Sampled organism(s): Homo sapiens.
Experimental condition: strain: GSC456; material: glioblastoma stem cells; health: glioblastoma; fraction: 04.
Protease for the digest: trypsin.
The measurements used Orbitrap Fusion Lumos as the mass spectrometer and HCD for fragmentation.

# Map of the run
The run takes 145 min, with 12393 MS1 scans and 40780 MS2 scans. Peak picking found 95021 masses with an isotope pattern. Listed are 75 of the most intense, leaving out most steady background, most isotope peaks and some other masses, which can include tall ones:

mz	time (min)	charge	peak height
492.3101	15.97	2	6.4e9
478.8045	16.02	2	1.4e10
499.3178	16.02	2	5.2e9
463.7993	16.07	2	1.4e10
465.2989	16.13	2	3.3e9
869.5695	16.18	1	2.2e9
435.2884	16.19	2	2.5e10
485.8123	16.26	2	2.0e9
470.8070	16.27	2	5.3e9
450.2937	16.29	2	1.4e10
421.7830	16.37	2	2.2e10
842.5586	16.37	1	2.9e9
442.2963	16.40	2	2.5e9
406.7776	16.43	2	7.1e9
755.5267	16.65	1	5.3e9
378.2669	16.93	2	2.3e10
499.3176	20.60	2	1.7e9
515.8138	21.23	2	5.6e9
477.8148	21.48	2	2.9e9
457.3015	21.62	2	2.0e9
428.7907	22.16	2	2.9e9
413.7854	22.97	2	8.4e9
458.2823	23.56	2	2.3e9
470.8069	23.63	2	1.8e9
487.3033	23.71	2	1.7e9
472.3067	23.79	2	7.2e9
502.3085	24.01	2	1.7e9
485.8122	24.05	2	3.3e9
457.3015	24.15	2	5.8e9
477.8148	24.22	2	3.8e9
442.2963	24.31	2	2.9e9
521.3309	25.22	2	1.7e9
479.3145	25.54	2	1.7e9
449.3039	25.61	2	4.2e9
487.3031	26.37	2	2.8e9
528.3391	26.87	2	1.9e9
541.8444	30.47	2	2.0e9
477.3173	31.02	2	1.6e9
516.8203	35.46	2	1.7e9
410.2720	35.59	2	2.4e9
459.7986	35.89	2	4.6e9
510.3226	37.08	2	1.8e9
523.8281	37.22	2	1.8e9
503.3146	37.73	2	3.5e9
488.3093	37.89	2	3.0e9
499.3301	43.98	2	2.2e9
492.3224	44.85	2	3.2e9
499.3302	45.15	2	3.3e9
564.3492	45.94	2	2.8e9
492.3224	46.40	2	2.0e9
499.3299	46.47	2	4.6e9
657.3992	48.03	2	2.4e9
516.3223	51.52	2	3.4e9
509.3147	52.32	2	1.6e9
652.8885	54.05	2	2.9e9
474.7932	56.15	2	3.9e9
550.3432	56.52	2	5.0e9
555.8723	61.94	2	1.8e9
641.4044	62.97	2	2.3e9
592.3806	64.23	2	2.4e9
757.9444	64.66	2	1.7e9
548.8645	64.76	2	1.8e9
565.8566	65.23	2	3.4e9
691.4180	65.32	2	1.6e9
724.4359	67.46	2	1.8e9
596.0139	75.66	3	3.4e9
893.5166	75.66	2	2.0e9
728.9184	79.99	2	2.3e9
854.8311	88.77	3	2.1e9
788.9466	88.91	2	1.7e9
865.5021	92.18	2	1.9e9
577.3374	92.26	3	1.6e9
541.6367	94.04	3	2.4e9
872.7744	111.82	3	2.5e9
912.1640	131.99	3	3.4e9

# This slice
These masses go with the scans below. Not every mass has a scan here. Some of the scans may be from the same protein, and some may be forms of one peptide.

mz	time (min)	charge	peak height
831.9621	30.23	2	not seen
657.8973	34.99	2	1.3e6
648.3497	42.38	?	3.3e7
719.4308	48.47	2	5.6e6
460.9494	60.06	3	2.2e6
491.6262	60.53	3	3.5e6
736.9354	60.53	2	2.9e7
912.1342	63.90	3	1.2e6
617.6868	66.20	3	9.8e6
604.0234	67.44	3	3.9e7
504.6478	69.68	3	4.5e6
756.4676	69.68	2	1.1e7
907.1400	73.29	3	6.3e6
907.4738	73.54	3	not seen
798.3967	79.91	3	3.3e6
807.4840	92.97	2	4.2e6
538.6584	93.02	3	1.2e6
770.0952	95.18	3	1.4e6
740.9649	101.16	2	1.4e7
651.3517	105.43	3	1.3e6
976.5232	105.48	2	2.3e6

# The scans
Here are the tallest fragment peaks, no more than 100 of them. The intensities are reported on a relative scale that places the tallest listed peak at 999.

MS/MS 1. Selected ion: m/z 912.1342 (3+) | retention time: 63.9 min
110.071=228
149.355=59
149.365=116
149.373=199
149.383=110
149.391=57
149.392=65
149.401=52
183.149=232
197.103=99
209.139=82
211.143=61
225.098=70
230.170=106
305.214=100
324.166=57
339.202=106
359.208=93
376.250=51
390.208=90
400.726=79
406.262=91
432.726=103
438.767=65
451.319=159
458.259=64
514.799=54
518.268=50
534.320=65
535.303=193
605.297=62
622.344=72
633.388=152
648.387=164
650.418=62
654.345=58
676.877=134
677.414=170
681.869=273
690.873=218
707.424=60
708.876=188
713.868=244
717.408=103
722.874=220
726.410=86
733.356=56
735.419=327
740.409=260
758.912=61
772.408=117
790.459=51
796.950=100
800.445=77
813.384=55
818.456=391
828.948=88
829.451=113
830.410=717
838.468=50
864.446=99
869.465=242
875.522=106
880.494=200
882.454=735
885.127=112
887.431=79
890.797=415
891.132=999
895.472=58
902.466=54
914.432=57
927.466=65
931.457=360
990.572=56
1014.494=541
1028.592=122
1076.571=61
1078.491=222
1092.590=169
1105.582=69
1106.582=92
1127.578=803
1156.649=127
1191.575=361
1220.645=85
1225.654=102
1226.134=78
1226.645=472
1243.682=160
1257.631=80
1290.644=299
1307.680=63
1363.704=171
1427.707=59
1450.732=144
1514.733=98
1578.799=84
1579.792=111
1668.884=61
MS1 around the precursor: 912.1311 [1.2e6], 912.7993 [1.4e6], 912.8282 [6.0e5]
Leading candidate: (+304.21)-TELSM(+15.99)PIQSHVIM(+15.99)TPQSQSAGR
P(correct): 99%
Also possible: none
From: Cyclic AMP-dependent transcription factor ATF-7 (ATF7, P17544)
Peak assignments:
390.208 → y4
518.268 → y5
605.297 → y6
733.356 → y7
830.410 → y8
931.457 → y9
1078.491 → y10
1191.575 → y11
1290.644 → y12
1427.707 → y13
1514.733 → y14
406.262 → b1
535.303 → b2
648.387 → b3
735.419 → b4
882.454 → b5
1092.590 → b7
1220.645 → b8
1307.680 → b9
722.874 → b10++
772.408 → b11++
828.948 → b12++
902.466 → b13++
813.384 → y8-NH3
914.432 → y9-NH3
1014.494 → y10-CH4SO
1127.578 → y11-CH4SO
1226.645 → y12-CH4SO
1363.704 → y13-CH4SO
1450.732 → y14-CH4SO
1578.799 → y15-CH4SO
717.408 → b4-H2O
818.456 → b5-CH4SO
864.446 → b5-H2O
1028.592 → b7-CH4SO
1156.649 → b8-CH4SO
1243.682 → b9-CH4SO
713.868 → b10-H2O++
707.424 → a4
890.797 → precursor-CH4SO+++
324.166 → SHV internal
339.202 → PIQ internal
110.071 → immonium H
305.214 → whole tag
829.451 → b12++ isotope
891.132 → precursor-CH4SO+++ isotope
1579.792 → y15-CH4SO isotope

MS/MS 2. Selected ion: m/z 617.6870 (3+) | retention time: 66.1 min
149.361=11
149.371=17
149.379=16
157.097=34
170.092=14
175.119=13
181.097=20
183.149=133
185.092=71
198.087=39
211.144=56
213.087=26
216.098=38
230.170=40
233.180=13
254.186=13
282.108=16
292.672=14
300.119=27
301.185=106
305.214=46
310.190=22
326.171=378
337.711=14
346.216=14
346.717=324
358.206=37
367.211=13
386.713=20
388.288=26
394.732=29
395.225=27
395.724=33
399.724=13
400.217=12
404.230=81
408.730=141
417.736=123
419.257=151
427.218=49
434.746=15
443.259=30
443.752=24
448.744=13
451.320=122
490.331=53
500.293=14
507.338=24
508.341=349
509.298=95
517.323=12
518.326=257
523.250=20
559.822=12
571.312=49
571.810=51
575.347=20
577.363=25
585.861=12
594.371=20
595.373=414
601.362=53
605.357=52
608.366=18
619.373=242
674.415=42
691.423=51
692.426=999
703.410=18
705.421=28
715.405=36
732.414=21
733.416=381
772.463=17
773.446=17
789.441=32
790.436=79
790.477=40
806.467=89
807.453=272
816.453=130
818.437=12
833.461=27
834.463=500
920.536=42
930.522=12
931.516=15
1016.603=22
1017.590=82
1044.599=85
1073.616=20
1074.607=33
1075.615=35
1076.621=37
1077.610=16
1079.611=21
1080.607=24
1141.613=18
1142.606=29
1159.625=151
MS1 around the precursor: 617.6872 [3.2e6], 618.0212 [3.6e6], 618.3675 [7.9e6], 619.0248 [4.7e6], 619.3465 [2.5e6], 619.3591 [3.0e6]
Leading candidate: (+304.21)-NVTNTPIDPSGK(+304.21)
P(correct): 99%
Also possible: none
From: Signal-induced proliferation-associated 1-like protein 1 (SIPA1L1, O43166)
Peak assignments:
451.320 → y1
508.341 → y2
595.373 → y3
692.426 → y4
346.717 → y4++
807.453 → y5
404.230 → y5++
920.536 → y6
1017.590 → y7
509.298 → y7++
559.822 → y8++
419.257 → b1
518.326 → b2
619.373 → b3
733.416 → b4
834.463 → b5
931.516 → b6
1044.599 → b7
1159.625 → b8
577.363 → y3-H2O
674.415 → y4-H2O
337.711 → y4-H2O++
789.441 → y5-H2O
395.225 → y5-H2O++
500.293 → y7-H2O++
601.362 → b3-H2O
715.405 → b4-H2O
816.453 → b5-H2O
1141.613 → b8-H2O
1142.606 → b8-NH3
490.331 → a2
705.421 → a4
806.467 → a5
1016.603 → a7
157.097 → PS-CO internal
183.149 → PI-CO internal
185.092 → PS internal
198.087 → TN-H2O internal
211.144 → PI internal
213.087 → DP internal
216.098 → TN internal
282.108 → DPS-H2O internal
300.119 → DPS internal
326.171 → PID internal
427.218 → TPID internal
305.214 → whole tag

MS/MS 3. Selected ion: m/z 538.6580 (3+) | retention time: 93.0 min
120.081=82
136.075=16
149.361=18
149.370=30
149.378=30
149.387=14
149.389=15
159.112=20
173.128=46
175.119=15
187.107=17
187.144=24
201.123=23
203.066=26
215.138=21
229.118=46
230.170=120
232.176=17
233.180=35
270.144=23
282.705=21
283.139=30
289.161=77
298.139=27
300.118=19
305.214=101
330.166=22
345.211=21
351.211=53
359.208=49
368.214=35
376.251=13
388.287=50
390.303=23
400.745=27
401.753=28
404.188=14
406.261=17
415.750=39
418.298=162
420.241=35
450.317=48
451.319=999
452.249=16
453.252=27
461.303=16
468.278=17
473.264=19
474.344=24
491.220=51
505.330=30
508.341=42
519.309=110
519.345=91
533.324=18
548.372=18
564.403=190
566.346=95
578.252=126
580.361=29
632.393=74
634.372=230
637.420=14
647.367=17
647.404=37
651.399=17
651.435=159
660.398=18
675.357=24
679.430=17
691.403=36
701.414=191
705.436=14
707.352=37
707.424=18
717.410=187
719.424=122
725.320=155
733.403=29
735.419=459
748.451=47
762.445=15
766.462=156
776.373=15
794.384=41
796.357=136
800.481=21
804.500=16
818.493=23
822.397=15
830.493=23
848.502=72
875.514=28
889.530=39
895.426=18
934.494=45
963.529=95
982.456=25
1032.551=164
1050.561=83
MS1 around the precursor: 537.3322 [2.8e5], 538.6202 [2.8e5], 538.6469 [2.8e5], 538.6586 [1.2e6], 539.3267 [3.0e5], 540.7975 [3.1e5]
Leading candidate: (+304.21)-ITDTLDSIK(+304.21)
P(correct): 99%
Also possible: none
From: Carbonic anhydrase 13 (CA13, Q8N1Q1)
Peak assignments:
451.319 → y1
564.403 → y2
282.705 → y2++
651.435 → y3
766.462 → y4
418.298 → b1
519.345 → b2
634.372 → b3
735.419 → b4
848.502 → b5
963.529 → b6
1050.561 → b7
748.451 → y4-H2O
717.410 → b4-H2O
830.493 → b5-H2O
1032.551 → b7-H2O
390.303 → a1
707.424 → a4
173.128 → SI-CO internal
187.144 → TL-CO internal
201.123 → SI internal
203.066 → DS internal
215.138 → TL internal
229.118 → LD internal
330.166 → DTL internal
305.214 → whole tag

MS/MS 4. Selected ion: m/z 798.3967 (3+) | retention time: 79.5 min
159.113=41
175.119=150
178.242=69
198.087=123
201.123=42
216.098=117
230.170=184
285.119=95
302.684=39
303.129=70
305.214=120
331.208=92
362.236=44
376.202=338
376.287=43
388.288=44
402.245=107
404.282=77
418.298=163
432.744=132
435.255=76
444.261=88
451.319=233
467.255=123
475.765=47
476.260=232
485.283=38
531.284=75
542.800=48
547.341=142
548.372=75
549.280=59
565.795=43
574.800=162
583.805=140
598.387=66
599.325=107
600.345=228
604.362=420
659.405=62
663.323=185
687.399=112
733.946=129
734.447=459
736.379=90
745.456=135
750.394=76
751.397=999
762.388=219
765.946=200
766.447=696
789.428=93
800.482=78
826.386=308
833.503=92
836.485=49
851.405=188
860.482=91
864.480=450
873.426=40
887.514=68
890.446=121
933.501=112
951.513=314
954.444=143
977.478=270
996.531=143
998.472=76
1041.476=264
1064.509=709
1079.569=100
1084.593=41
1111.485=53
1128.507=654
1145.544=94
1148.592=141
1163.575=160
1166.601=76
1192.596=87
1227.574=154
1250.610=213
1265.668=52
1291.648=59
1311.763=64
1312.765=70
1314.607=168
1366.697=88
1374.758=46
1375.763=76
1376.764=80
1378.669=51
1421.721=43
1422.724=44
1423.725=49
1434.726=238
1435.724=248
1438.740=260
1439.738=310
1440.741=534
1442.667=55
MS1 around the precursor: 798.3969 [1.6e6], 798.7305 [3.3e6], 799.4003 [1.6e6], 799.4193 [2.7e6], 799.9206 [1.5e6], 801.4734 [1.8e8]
Leading candidate: (+304.21)-LEGM(+15.99)LSQSVSSQYNM(+15.99)AGVR
P(correct): 99%
Also possible: none
From: Methylosome subunit pICln (CLNS1A, P54105)
Peak assignments:
175.119 → y1
331.208 → y3
402.245 → y4
549.280 → y5
663.323 → y6
826.386 → y7
954.444 → y8
1041.476 → y9
1128.507 → y10
1227.574 → y11
1314.607 → y12
1442.667 → y13
418.298 → b1
547.341 → b2
604.362 → b3
751.397 → b4
864.480 → b5
951.513 → b6
1079.569 → b7
1166.601 → b8
1265.668 → b9
1439.738 → b11
485.283 → y5-CH4SO
599.325 → y6-CH4SO
762.388 → y7-CH4SO
890.446 → y8-CH4SO
977.478 → y9-CH4SO
1064.509 → y10-CH4SO
1111.485 → y10-NH3
1163.575 → y11-CH4SO
1250.610 → y12-CH4SO
1378.669 → y13-CH4SO
687.399 → b4-CH4SO
800.482 → b5-CH4SO
887.514 → b6-CH4SO
933.501 → b6-H2O
1148.592 → b8-H2O
1421.721 → b11-H2O
836.485 → a5
285.119 → SQS-H2O internal
303.129 → SQS internal
305.214 → whole tag
1422.724 → b11-H2O isotope
1423.725 → b11-H2O 2nd isotope
1440.741 → b11 isotope

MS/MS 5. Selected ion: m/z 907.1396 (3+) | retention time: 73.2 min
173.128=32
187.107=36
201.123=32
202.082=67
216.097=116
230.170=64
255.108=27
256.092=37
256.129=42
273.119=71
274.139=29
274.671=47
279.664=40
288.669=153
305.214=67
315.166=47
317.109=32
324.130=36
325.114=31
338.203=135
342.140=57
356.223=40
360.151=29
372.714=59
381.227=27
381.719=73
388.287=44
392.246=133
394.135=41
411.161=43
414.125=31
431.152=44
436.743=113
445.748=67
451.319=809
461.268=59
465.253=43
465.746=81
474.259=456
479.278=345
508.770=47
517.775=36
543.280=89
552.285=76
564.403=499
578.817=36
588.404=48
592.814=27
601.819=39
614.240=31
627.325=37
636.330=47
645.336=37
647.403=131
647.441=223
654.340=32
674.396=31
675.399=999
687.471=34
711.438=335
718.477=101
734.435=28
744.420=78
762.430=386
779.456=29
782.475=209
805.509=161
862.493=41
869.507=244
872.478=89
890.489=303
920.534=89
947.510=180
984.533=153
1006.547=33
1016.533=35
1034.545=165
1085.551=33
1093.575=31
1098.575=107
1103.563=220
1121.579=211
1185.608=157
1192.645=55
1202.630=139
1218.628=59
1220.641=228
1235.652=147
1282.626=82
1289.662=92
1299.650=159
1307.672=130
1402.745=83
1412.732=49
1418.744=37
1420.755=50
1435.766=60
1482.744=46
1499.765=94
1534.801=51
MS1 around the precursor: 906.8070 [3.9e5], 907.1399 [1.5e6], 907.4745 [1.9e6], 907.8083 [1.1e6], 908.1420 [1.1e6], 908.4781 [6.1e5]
Leading candidate: (+304.21)-SSPVSQGSSVSLNSNDSAM(+15.99)LK(+304.21)
P(correct): 99%
Also possible: none
From: Signal-induced proliferation-associated 1-like protein 1 (SIPA1L1, O43166)
Peak assignments:
451.319 → y1
564.403 → y2
711.438 → y3
356.223 → y3++
782.475 → y4
869.507 → y5
984.533 → y6
1098.575 → y7
1185.608 → y8
1299.650 → y9
1412.732 → y10
1499.765 → y11
392.246 → b1
479.278 → b2
675.399 → b4
762.430 → b5
890.489 → b6
947.510 → b7
1034.545 → b8
1121.579 → b9
1220.641 → b10
1307.672 → b11
1420.755 → b12
1534.801 → b13
647.441 → y3-CH4SO
718.477 → y4-CH4SO
805.509 → y5-CH4SO
920.534 → y6-CH4SO
1235.652 → y9-CH4SO
1282.626 → y9-NH3
1435.766 → y11-CH4SO
1482.744 → y11-NH3
461.268 → b2-H2O
744.420 → b5-H2O
872.478 → b6-H2O
1016.533 → b8-H2O
1103.563 → b9-H2O
1202.630 → b10-H2O
1289.662 → b11-H2O
1402.745 → b12-H2O
647.403 → a4
734.435 → a5
862.493 → a6
1006.547 → a8
1093.575 → a9
1192.645 → a10
173.128 → SL-CO internal
187.107 → VS internal
201.123 → SL internal
202.082 → NS internal
216.097 → SQ internal
255.108 → SQG-H2O internal
256.129 → SSV-H2O internal
273.119 → SQG internal
274.139 → SSV internal
315.166 → VSQ internal
317.109 → SND internal
360.151 → SQGS internal
431.152 → NSND internal
305.214 → whole tag

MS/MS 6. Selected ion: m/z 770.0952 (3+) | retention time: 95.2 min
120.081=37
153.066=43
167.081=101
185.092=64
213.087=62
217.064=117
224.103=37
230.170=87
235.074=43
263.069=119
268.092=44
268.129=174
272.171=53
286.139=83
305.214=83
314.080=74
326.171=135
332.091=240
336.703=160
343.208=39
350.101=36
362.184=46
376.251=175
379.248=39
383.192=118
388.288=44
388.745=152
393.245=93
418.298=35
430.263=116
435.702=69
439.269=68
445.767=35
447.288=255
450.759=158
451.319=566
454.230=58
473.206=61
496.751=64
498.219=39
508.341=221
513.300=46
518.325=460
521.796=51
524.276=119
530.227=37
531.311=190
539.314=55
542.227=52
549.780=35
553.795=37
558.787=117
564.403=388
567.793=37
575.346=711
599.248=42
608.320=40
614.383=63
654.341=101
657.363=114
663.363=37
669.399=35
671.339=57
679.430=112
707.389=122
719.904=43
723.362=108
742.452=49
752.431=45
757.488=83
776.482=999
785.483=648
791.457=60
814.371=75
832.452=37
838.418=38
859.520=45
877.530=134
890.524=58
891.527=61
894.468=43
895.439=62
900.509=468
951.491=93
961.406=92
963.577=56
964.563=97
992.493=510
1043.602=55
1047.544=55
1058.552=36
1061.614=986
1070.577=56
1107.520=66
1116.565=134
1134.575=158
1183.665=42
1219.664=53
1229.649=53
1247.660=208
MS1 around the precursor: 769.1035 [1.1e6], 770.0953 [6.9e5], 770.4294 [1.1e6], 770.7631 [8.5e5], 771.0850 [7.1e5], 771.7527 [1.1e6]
Leading candidate: (+304.21)-AAAGPLDM(+15.99)SLPSTPDIK(+304.21)
P(correct): 99%
Also possible: none
From: Cyclic AMP-dependent transcription factor ATF-7 (ATF7, P17544)
Peak assignments:
451.319 → y1
564.403 → y2
679.430 → y3
776.482 → y4
388.745 → y4++
877.530 → y5
439.269 → y5++
964.563 → y6
1061.614 → y7
531.311 → y7++
376.251 → b1
447.288 → b2
518.325 → b3
575.346 → b4
785.483 → b6
900.509 → b7
1047.544 → b8
1134.575 → b9
1247.660 → b10
859.520 → y5-H2O
430.263 → y5-H2O++
1043.602 → y7-H2O
1070.577 → b9-CH4SO
1116.565 → b9-H2O
1183.665 → b10-CH4SO
1229.649 → b10-H2O
757.488 → a6
1219.664 → a10
167.081 → PS-H2O internal
185.092 → PS internal
213.087 → PD internal
217.064 → M(+15.99)S-H2O internal
235.074 → M(+15.99)S internal
263.069 → DM(+15.99) internal
268.129 → PST-H2O internal
286.139 → PST internal
326.171 → PLD internal
332.091 → DM(+15.99)S-H2O internal
350.101 → DM(+15.99)S internal
383.192 → GPLD internal
473.206 → PLDM(+15.99) internal
498.219 → PSTPD internal
305.214 → whole tag

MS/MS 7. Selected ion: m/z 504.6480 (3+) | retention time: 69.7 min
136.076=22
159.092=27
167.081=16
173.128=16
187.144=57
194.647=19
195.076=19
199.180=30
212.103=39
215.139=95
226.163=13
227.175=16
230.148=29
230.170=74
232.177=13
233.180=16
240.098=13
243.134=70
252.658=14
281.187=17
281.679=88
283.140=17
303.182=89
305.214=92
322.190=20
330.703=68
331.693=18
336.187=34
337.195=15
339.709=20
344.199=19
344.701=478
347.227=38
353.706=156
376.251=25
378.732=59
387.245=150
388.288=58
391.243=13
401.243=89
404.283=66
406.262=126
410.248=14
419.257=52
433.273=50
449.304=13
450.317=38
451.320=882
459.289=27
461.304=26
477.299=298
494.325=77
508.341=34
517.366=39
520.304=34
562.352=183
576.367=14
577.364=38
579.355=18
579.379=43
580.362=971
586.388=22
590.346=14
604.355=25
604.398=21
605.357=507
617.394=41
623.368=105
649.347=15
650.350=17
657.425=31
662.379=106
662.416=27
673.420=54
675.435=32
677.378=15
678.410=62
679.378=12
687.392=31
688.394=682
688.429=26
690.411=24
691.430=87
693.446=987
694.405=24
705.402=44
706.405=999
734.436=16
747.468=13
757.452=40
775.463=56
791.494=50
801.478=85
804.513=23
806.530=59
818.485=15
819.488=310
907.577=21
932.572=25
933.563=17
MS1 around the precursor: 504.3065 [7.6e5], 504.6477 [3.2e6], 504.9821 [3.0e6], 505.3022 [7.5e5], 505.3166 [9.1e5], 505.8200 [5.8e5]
Leading candidate: (+304.21)-TAQTILEK(+304.21)
P(correct): 99%
Also possible: none
From: Ribonuclease H2 subunit A (RNASEH2A, O75792)
Peak assignments:
451.320 → y1
226.163 → y1++
580.362 → y2
693.446 → y3
347.227 → y3++
806.530 → y4
907.577 → y5
406.262 → b1
477.299 → b2
605.357 → b3
706.405 → b4
819.488 → b5
932.572 → b6
562.352 → y2-H2O
281.679 → y2-H2O++
675.435 → y3-H2O
459.289 → b2-H2O
688.394 → b4-H2O
801.478 → b5-H2O
449.304 → a2
577.364 → a3
678.410 → a4
791.494 → a5
187.144 → TI-CO internal
199.180 → IL-CO internal
215.139 → TI internal
227.175 → IL internal
243.134 → LE internal
305.214 → whole tag

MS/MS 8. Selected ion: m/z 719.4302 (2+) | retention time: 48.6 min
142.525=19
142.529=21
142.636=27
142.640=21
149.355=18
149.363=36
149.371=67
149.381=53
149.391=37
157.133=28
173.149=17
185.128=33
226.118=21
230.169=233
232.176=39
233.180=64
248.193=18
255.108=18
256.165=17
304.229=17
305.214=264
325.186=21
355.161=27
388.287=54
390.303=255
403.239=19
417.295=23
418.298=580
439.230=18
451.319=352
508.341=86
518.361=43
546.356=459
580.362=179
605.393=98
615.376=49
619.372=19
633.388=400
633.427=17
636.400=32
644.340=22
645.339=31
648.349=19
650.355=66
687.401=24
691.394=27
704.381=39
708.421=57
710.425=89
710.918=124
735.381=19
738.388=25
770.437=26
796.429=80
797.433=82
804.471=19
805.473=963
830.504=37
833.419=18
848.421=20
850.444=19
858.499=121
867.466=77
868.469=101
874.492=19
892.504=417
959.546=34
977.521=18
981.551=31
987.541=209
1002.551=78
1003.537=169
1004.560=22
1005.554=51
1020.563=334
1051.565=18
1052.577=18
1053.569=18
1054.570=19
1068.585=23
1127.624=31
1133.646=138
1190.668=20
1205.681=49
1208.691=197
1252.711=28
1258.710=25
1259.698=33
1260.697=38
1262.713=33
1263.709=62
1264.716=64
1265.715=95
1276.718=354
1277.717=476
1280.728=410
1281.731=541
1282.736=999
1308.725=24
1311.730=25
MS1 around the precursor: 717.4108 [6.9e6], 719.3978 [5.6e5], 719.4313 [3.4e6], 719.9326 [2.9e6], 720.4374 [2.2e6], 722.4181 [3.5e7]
Leading candidate: (+304.21)-IQSPQEK(+304.21)
P(correct): 99%
Also possible: none
From: ADP-ribosylation factor-binding protein GGA2 (GGA2, Q9UJY4)
Peak assignments:
451.319 → y1
580.362 → y2
708.421 → y3
805.473 → y4
403.239 → y4++
892.504 → y5
1020.563 → y6
418.298 → b1
546.356 → b2
633.388 → b3
858.499 → b5
987.541 → b6
691.394 → y3-NH3
874.492 → y5-H2O
1002.551 → y6-H2O
1003.537 → y6-NH3
615.376 → b3-H2O
390.303 → a1
518.361 → a2
605.393 → a3
830.504 → a5
959.546 → a6
710.425 → precursor-H2O++
710.918 → precursor-NH3++
226.118 → PQ internal
355.161 → PQE internal
305.214 → whole tag

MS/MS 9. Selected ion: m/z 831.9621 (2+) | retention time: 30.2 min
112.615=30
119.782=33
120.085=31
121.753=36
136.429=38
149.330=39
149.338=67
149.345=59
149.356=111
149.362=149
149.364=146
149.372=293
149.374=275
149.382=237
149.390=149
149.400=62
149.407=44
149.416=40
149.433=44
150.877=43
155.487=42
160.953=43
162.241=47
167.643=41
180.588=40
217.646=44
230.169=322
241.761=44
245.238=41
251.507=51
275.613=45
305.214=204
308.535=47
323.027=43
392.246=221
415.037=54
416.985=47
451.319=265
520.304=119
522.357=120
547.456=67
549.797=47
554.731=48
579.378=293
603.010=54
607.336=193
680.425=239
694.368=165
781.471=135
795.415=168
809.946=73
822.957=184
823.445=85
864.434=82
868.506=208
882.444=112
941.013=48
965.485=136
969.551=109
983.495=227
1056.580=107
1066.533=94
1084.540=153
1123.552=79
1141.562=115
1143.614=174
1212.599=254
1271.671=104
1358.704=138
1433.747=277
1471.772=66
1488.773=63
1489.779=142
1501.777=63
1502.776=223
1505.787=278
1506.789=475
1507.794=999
Leading candidate: (+304.21)-SQSSTSTTGAK(+304.21)
P(correct): 99%
Also possible: none
From: DNA topoisomerase 2-alpha (TOP2A, P11388)
Peak assignments:
451.319 → y1
522.357 → y2
579.378 → y3
680.425 → y4
781.471 → y5
868.506 → y6
969.551 → y7
1056.580 → y8
1143.614 → y9
1271.671 → y10
392.246 → b1
520.304 → b2
607.336 → b3
694.368 → b4
795.415 → b5
882.444 → b6
983.495 → b7
1084.540 → b8
1141.562 → b9
1212.599 → b10
864.434 → b6-H2O
965.485 → b7-H2O
1066.533 → b8-H2O
1123.552 → b9-H2O
822.957 → precursor-H2O++
823.445 → precursor-NH3++
305.214 → whole tag

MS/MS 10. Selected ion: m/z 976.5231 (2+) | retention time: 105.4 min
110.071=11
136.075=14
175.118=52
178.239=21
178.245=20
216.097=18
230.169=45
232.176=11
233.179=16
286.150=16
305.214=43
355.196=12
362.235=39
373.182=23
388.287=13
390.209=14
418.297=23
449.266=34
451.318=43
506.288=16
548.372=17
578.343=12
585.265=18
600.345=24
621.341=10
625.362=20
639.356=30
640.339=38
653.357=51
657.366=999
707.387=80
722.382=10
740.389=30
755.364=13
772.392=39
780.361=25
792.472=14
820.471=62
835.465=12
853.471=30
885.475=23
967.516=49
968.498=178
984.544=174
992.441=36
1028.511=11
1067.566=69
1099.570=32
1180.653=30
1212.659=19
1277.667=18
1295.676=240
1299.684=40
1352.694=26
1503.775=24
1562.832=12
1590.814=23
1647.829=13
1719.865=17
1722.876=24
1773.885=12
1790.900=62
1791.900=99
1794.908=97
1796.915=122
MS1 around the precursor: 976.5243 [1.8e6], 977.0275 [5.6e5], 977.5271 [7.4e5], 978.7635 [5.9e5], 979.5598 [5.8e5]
Leading candidate: (+304.21)-GSGFSLDVIDGPISQR
P(correct): 99%
Also possible: none
From: Signal-induced proliferation-associated 1-like protein 1 (SIPA1L1, O43166)
Peak assignments:
175.118 → y1
390.209 → y3
600.345 → y5
657.366 → y6
772.392 → y7
885.475 → y8
984.544 → y9
1099.570 → y10
1212.659 → y11
1299.684 → y12
1503.775 → y14
1590.814 → y15
362.235 → b1
449.266 → b2
506.288 → b3
653.357 → b4
740.389 → b5
853.471 → b6
968.498 → b7
1067.566 → b8
1180.653 → b9
1295.676 → b10
1352.694 → b11
1562.832 → b13
286.150 → y2-NH3
373.182 → y3-NH3
639.356 → y6-H2O
640.339 → y6-NH3
755.364 → y7-NH3
722.382 → b5-H2O
835.465 → b6-H2O
1277.667 → b10-H2O
625.362 → a4
967.516 → precursor-H2O++
216.097 → SQ internal
355.196 → GPIS internal
305.214 → whole tag
Probable co-eluting peptide: (+304.21)-SSVELPPYSGTVLC(+57.02)GTQAVDK(+304.21)LPDGQEYQR [z=4] - b3 578.343, b4 707.387, y6 780.361, b5 820.471, y8 992.441

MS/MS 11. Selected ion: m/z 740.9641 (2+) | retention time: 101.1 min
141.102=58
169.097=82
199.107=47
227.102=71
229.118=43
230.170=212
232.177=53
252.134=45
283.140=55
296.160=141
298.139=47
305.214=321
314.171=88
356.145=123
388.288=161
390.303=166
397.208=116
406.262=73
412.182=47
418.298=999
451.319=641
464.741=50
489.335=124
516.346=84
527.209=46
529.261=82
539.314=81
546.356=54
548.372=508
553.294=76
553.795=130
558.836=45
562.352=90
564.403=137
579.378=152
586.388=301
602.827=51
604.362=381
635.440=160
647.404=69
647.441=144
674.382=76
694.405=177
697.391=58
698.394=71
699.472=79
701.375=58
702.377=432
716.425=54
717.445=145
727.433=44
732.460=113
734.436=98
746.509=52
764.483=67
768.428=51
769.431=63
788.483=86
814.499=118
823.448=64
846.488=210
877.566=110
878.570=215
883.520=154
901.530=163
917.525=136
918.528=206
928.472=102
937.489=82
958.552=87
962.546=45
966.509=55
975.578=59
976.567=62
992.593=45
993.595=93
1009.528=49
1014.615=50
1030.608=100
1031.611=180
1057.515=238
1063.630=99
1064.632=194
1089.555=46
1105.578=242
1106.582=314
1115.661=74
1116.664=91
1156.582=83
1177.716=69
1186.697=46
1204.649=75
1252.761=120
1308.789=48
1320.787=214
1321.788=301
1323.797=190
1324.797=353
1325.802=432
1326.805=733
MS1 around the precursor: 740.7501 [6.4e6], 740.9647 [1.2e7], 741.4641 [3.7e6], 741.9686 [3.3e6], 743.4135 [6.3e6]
Leading candidate: (+304.21)-LADLEALK(+304.21)
P(correct): 85%
Also possible: (+304.21)-IADIEALK(+304.21) (prob. 15%)
The I/L forms fit the peaks equally well.
From: Ribonuclease H2 subunit A (RNASEH2A, O75792) (or a close relative)
Peak assignments (best match):
451.319 → y1
564.403 → y2
635.440 → y3
764.483 → y4
877.566 → y5
992.593 → y6
1063.630 → y7
418.298 → b1
489.335 → b2
604.362 → b3
717.445 → b4
846.488 → b5
917.525 → b6
1030.608 → b7
390.303 → a1
296.160 → LEA-H2O internal
314.171 → LEA internal
305.214 → whole tag

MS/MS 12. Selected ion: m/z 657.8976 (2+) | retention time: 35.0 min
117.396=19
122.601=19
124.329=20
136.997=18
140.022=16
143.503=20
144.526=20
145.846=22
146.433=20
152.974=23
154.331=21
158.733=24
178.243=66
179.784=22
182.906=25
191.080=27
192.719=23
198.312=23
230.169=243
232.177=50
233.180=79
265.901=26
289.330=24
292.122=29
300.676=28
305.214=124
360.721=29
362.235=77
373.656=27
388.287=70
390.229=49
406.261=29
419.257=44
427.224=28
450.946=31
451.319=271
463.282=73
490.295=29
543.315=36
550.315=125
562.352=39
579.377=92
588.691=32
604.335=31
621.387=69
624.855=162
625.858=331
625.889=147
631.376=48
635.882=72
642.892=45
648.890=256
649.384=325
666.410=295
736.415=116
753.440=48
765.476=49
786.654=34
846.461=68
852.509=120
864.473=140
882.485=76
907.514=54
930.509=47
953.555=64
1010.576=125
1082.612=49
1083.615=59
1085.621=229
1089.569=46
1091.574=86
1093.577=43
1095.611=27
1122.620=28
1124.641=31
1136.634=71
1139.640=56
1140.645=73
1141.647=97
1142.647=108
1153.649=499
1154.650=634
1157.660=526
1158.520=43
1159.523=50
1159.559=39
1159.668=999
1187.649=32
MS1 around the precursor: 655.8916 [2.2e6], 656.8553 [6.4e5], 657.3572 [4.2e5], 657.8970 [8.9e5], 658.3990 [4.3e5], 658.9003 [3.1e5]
Leading candidate: (+304.21)-GTSVSQK(+304.21)
P(correct): 99%
Also possible: none
From: Cysteine sulfinic acid decarboxylase (CSAD, Q9Y600)
Peak assignments:
451.319 → y1
579.377 → y2
666.410 → y3
765.476 → y4
852.509 → y5
953.555 → y6
362.235 → b1
463.282 → b2
550.315 → b3
649.384 → b4
736.415 → b5
864.473 → b6
562.352 → y2-NH3
631.376 → b4-H2O
846.461 → b6-H2O
621.387 → a4
648.890 → precursor-H2O++
305.214 → whole tag

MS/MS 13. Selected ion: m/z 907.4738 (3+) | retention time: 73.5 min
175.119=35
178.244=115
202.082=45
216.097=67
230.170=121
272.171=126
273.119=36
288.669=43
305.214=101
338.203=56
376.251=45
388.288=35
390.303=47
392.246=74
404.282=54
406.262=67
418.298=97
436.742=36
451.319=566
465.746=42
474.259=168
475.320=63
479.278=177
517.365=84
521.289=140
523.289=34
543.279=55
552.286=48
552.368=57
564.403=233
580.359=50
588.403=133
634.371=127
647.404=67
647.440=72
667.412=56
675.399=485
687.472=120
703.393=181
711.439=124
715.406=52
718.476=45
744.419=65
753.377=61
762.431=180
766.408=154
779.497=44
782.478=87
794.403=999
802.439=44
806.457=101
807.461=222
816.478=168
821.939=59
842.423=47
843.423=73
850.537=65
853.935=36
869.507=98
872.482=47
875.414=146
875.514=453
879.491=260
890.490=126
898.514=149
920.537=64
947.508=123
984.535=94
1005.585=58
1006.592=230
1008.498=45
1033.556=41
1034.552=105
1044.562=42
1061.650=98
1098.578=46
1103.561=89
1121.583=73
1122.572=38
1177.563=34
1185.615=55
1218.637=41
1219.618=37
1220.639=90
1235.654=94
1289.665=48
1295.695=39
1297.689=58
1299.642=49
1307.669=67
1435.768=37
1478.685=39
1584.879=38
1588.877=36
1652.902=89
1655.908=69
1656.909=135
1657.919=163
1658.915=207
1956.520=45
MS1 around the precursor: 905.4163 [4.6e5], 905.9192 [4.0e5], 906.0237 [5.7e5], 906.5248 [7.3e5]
Leading candidate: (+304.21)-SSPVSQGSSVSLNSNDSAM(+15.99)LK(+304.21) at M+1
P(correct): 99%
Also possible: none
From: Signal-induced proliferation-associated 1-like protein 1 (SIPA1L1, O43166)
Peak assignments:
451.319 → y1
564.403 → y2
711.439 → y3
782.478 → y4
869.507 → y5
984.535 → y6
1098.578 → y7
1185.615 → y8
1299.642 → y9
392.246 → b1
479.278 → b2
675.399 → b4
762.431 → b5
890.490 → b6
947.508 → b7
1034.552 → b8
1121.583 → b9
1220.639 → b10
1307.669 → b11
647.440 → y3-CH4SO
718.476 → y4-CH4SO
920.537 → y6-CH4SO
1235.654 → y9-CH4SO
1435.768 → y11-CH4SO
744.419 → b5-H2O
872.482 → b6-H2O
1103.561 → b9-H2O
1289.665 → b11-H2O
647.404 → a4
273.119 → SQG internal
305.214 → whole tag

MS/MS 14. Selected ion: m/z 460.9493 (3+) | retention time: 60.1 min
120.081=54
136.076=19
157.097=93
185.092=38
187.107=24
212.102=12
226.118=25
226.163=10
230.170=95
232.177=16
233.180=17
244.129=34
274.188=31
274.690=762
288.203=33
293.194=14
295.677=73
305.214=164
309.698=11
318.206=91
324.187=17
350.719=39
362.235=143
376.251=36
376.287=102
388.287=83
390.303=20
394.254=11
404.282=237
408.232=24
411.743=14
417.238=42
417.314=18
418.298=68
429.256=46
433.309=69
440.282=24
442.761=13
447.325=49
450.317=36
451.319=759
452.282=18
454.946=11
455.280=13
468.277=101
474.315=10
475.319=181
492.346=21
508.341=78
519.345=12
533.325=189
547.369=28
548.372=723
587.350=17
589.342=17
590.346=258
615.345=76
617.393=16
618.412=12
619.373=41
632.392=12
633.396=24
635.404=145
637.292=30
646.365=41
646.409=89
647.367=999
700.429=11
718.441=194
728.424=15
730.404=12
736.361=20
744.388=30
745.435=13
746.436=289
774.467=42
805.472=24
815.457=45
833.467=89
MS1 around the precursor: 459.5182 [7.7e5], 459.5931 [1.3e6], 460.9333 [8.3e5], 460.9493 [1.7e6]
Leading candidate: (+304.21)-NSIVDPK(+304.21)
P(correct): 40%
Also possible: none
From: 1-phosphatidylinositol 4,5-bisphosphate phosphodiesterase delta-1 (PLCD1, P51178), if the peptide is right
Peak assignments:
451.319 → y1
226.163 → y1++
548.372 → y2
274.690 → y2++
619.373 → b3
718.441 → b4
833.467 → b5
433.309 → y1-H2O
745.435 → y4-NH3
700.429 → b4-H2O
815.457 → b5-H2O
805.472 → a5
454.946 → precursor-H2O+++
305.214 → whole tag
455.280 → precursor-H2O+++ isotope

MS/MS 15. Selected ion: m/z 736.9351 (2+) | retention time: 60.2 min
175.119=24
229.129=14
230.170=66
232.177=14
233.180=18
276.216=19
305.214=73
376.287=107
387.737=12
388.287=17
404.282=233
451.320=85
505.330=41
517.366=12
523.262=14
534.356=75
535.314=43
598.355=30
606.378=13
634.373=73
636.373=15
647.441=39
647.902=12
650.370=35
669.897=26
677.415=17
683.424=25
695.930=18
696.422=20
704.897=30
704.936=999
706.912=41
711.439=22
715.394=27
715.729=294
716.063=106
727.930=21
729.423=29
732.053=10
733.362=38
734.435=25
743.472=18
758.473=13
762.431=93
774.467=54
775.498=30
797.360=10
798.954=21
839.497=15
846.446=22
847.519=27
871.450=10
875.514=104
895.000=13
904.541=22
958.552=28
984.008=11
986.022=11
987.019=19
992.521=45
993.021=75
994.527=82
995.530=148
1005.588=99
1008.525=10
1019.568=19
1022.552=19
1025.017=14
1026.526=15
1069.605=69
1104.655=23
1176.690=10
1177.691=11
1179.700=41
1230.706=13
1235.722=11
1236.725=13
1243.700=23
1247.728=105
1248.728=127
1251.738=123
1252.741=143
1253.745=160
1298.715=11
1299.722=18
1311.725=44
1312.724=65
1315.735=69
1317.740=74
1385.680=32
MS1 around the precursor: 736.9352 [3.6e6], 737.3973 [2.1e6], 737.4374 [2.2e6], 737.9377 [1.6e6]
Leading candidate: (+304.21)-VTEQLM(+15.99)K(+304.21)
P(correct): 99%
Also possible: none
From: Signal-induced proliferation-associated 1-like protein 1 (SIPA1L1, O43166)
Peak assignments:
451.320 → y1
598.355 → y2
711.439 → y3
839.497 → y4
404.282 → b1
505.330 → b2
634.373 → b3
762.431 → b4
875.514 → b5
1022.552 → b6
534.356 → y2-CH4SO
647.441 → y3-CH4SO
775.498 → y4-CH4SO
904.541 → y5-CH4SO
1005.588 → y6-CH4SO
958.552 → b6-CH4SO
376.287 → a1
606.378 → a3
734.435 → a4
847.519 → a5
704.936 → precursor-CH4SO++
727.930 → precursor-H2O++
305.214 → whole tag

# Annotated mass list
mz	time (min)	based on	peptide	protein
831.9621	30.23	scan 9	(+304.21)-SQSSTSTTGAK(+304.21)	TOP2A
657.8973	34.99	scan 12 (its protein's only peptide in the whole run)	(+304.21)-GTSVSQK(+304.21)	CSAD (rests on one peptide)
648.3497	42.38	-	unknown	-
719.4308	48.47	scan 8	(+304.21)-IQSPQEK(+304.21)	GGA2
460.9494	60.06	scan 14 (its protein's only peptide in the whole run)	(+304.21)-NSIVDPK(+304.21) (only a guess)	PLCD1, if the peptide is right (rests on one peptide)
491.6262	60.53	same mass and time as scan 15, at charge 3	(+304.21)-VTEQLM(+15.99)K(+304.21)	SIPA1L1
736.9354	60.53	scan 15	(+304.21)-VTEQLM(+15.99)K(+304.21)	SIPA1L1
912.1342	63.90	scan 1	(+304.21)-TELSM(+15.99)PIQSHVIM(+15.99)TPQSQSAGR	ATF7
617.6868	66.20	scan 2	(+304.21)-NVTNTPIDPSGK(+304.21)	SIPA1L1
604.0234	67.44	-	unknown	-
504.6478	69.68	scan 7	(+304.21)-TAQTILEK(+304.21)	RNASEH2A
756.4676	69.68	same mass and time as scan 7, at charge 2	(+304.21)-TAQTILEK(+304.21)	RNASEH2A
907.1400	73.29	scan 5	(+304.21)-SSPVSQGSSVSLNSNDSAM(+15.99)LK(+304.21)	SIPA1L1
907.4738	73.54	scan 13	(+304.21)-SSPVSQGSSVSLNSNDSAM(+15.99)LK(+304.21) at M+1	SIPA1L1
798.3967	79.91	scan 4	(+304.21)-LEGM(+15.99)LSQSVSSQYNM(+15.99)AGVR	CLNS1A
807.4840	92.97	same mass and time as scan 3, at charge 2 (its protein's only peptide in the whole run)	(+304.21)-ITDTLDSIK(+304.21)	CA13 (rests on one peptide)
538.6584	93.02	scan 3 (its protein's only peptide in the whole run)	(+304.21)-ITDTLDSIK(+304.21)	CA13 (rests on one peptide)
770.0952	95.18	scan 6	(+304.21)-AAAGPLDM(+15.99)SLPSTPDIK(+304.21)	ATF7
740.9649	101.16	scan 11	(+304.21)-LADLEALK(+304.21)	RNASEH2A (or a close relative)
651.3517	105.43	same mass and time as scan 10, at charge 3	(+304.21)-GSGFSLDVIDGPISQR	SIPA1L1
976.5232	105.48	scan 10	(+304.21)-GSGFSLDVIDGPISQR	SIPA1L1

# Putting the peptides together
- Scans 1 and 6: 2 peptides of Cyclic AMP-dependent transcription factor ATF-7 (ATF7, P17544). These scans cover residues 89-105 and 462-483 of its 483 residues.
- Scans 2, 5, 10, 13 and 15: 4 peptides of Signal-induced proliferation-associated 1-like protein 1 (SIPA1L1, O43166). These scans cover residues 113-133, 254-269, 595-601 and 820-831 of its 1804 residues.
- Scans 7 and 11: 2 peptides of Ribonuclease H2 subunit A (RNASEH2A, O75792). These scans cover residues 57-64 and 240-247 of its 299 residues. 1 of the peptides could also come from a close relative.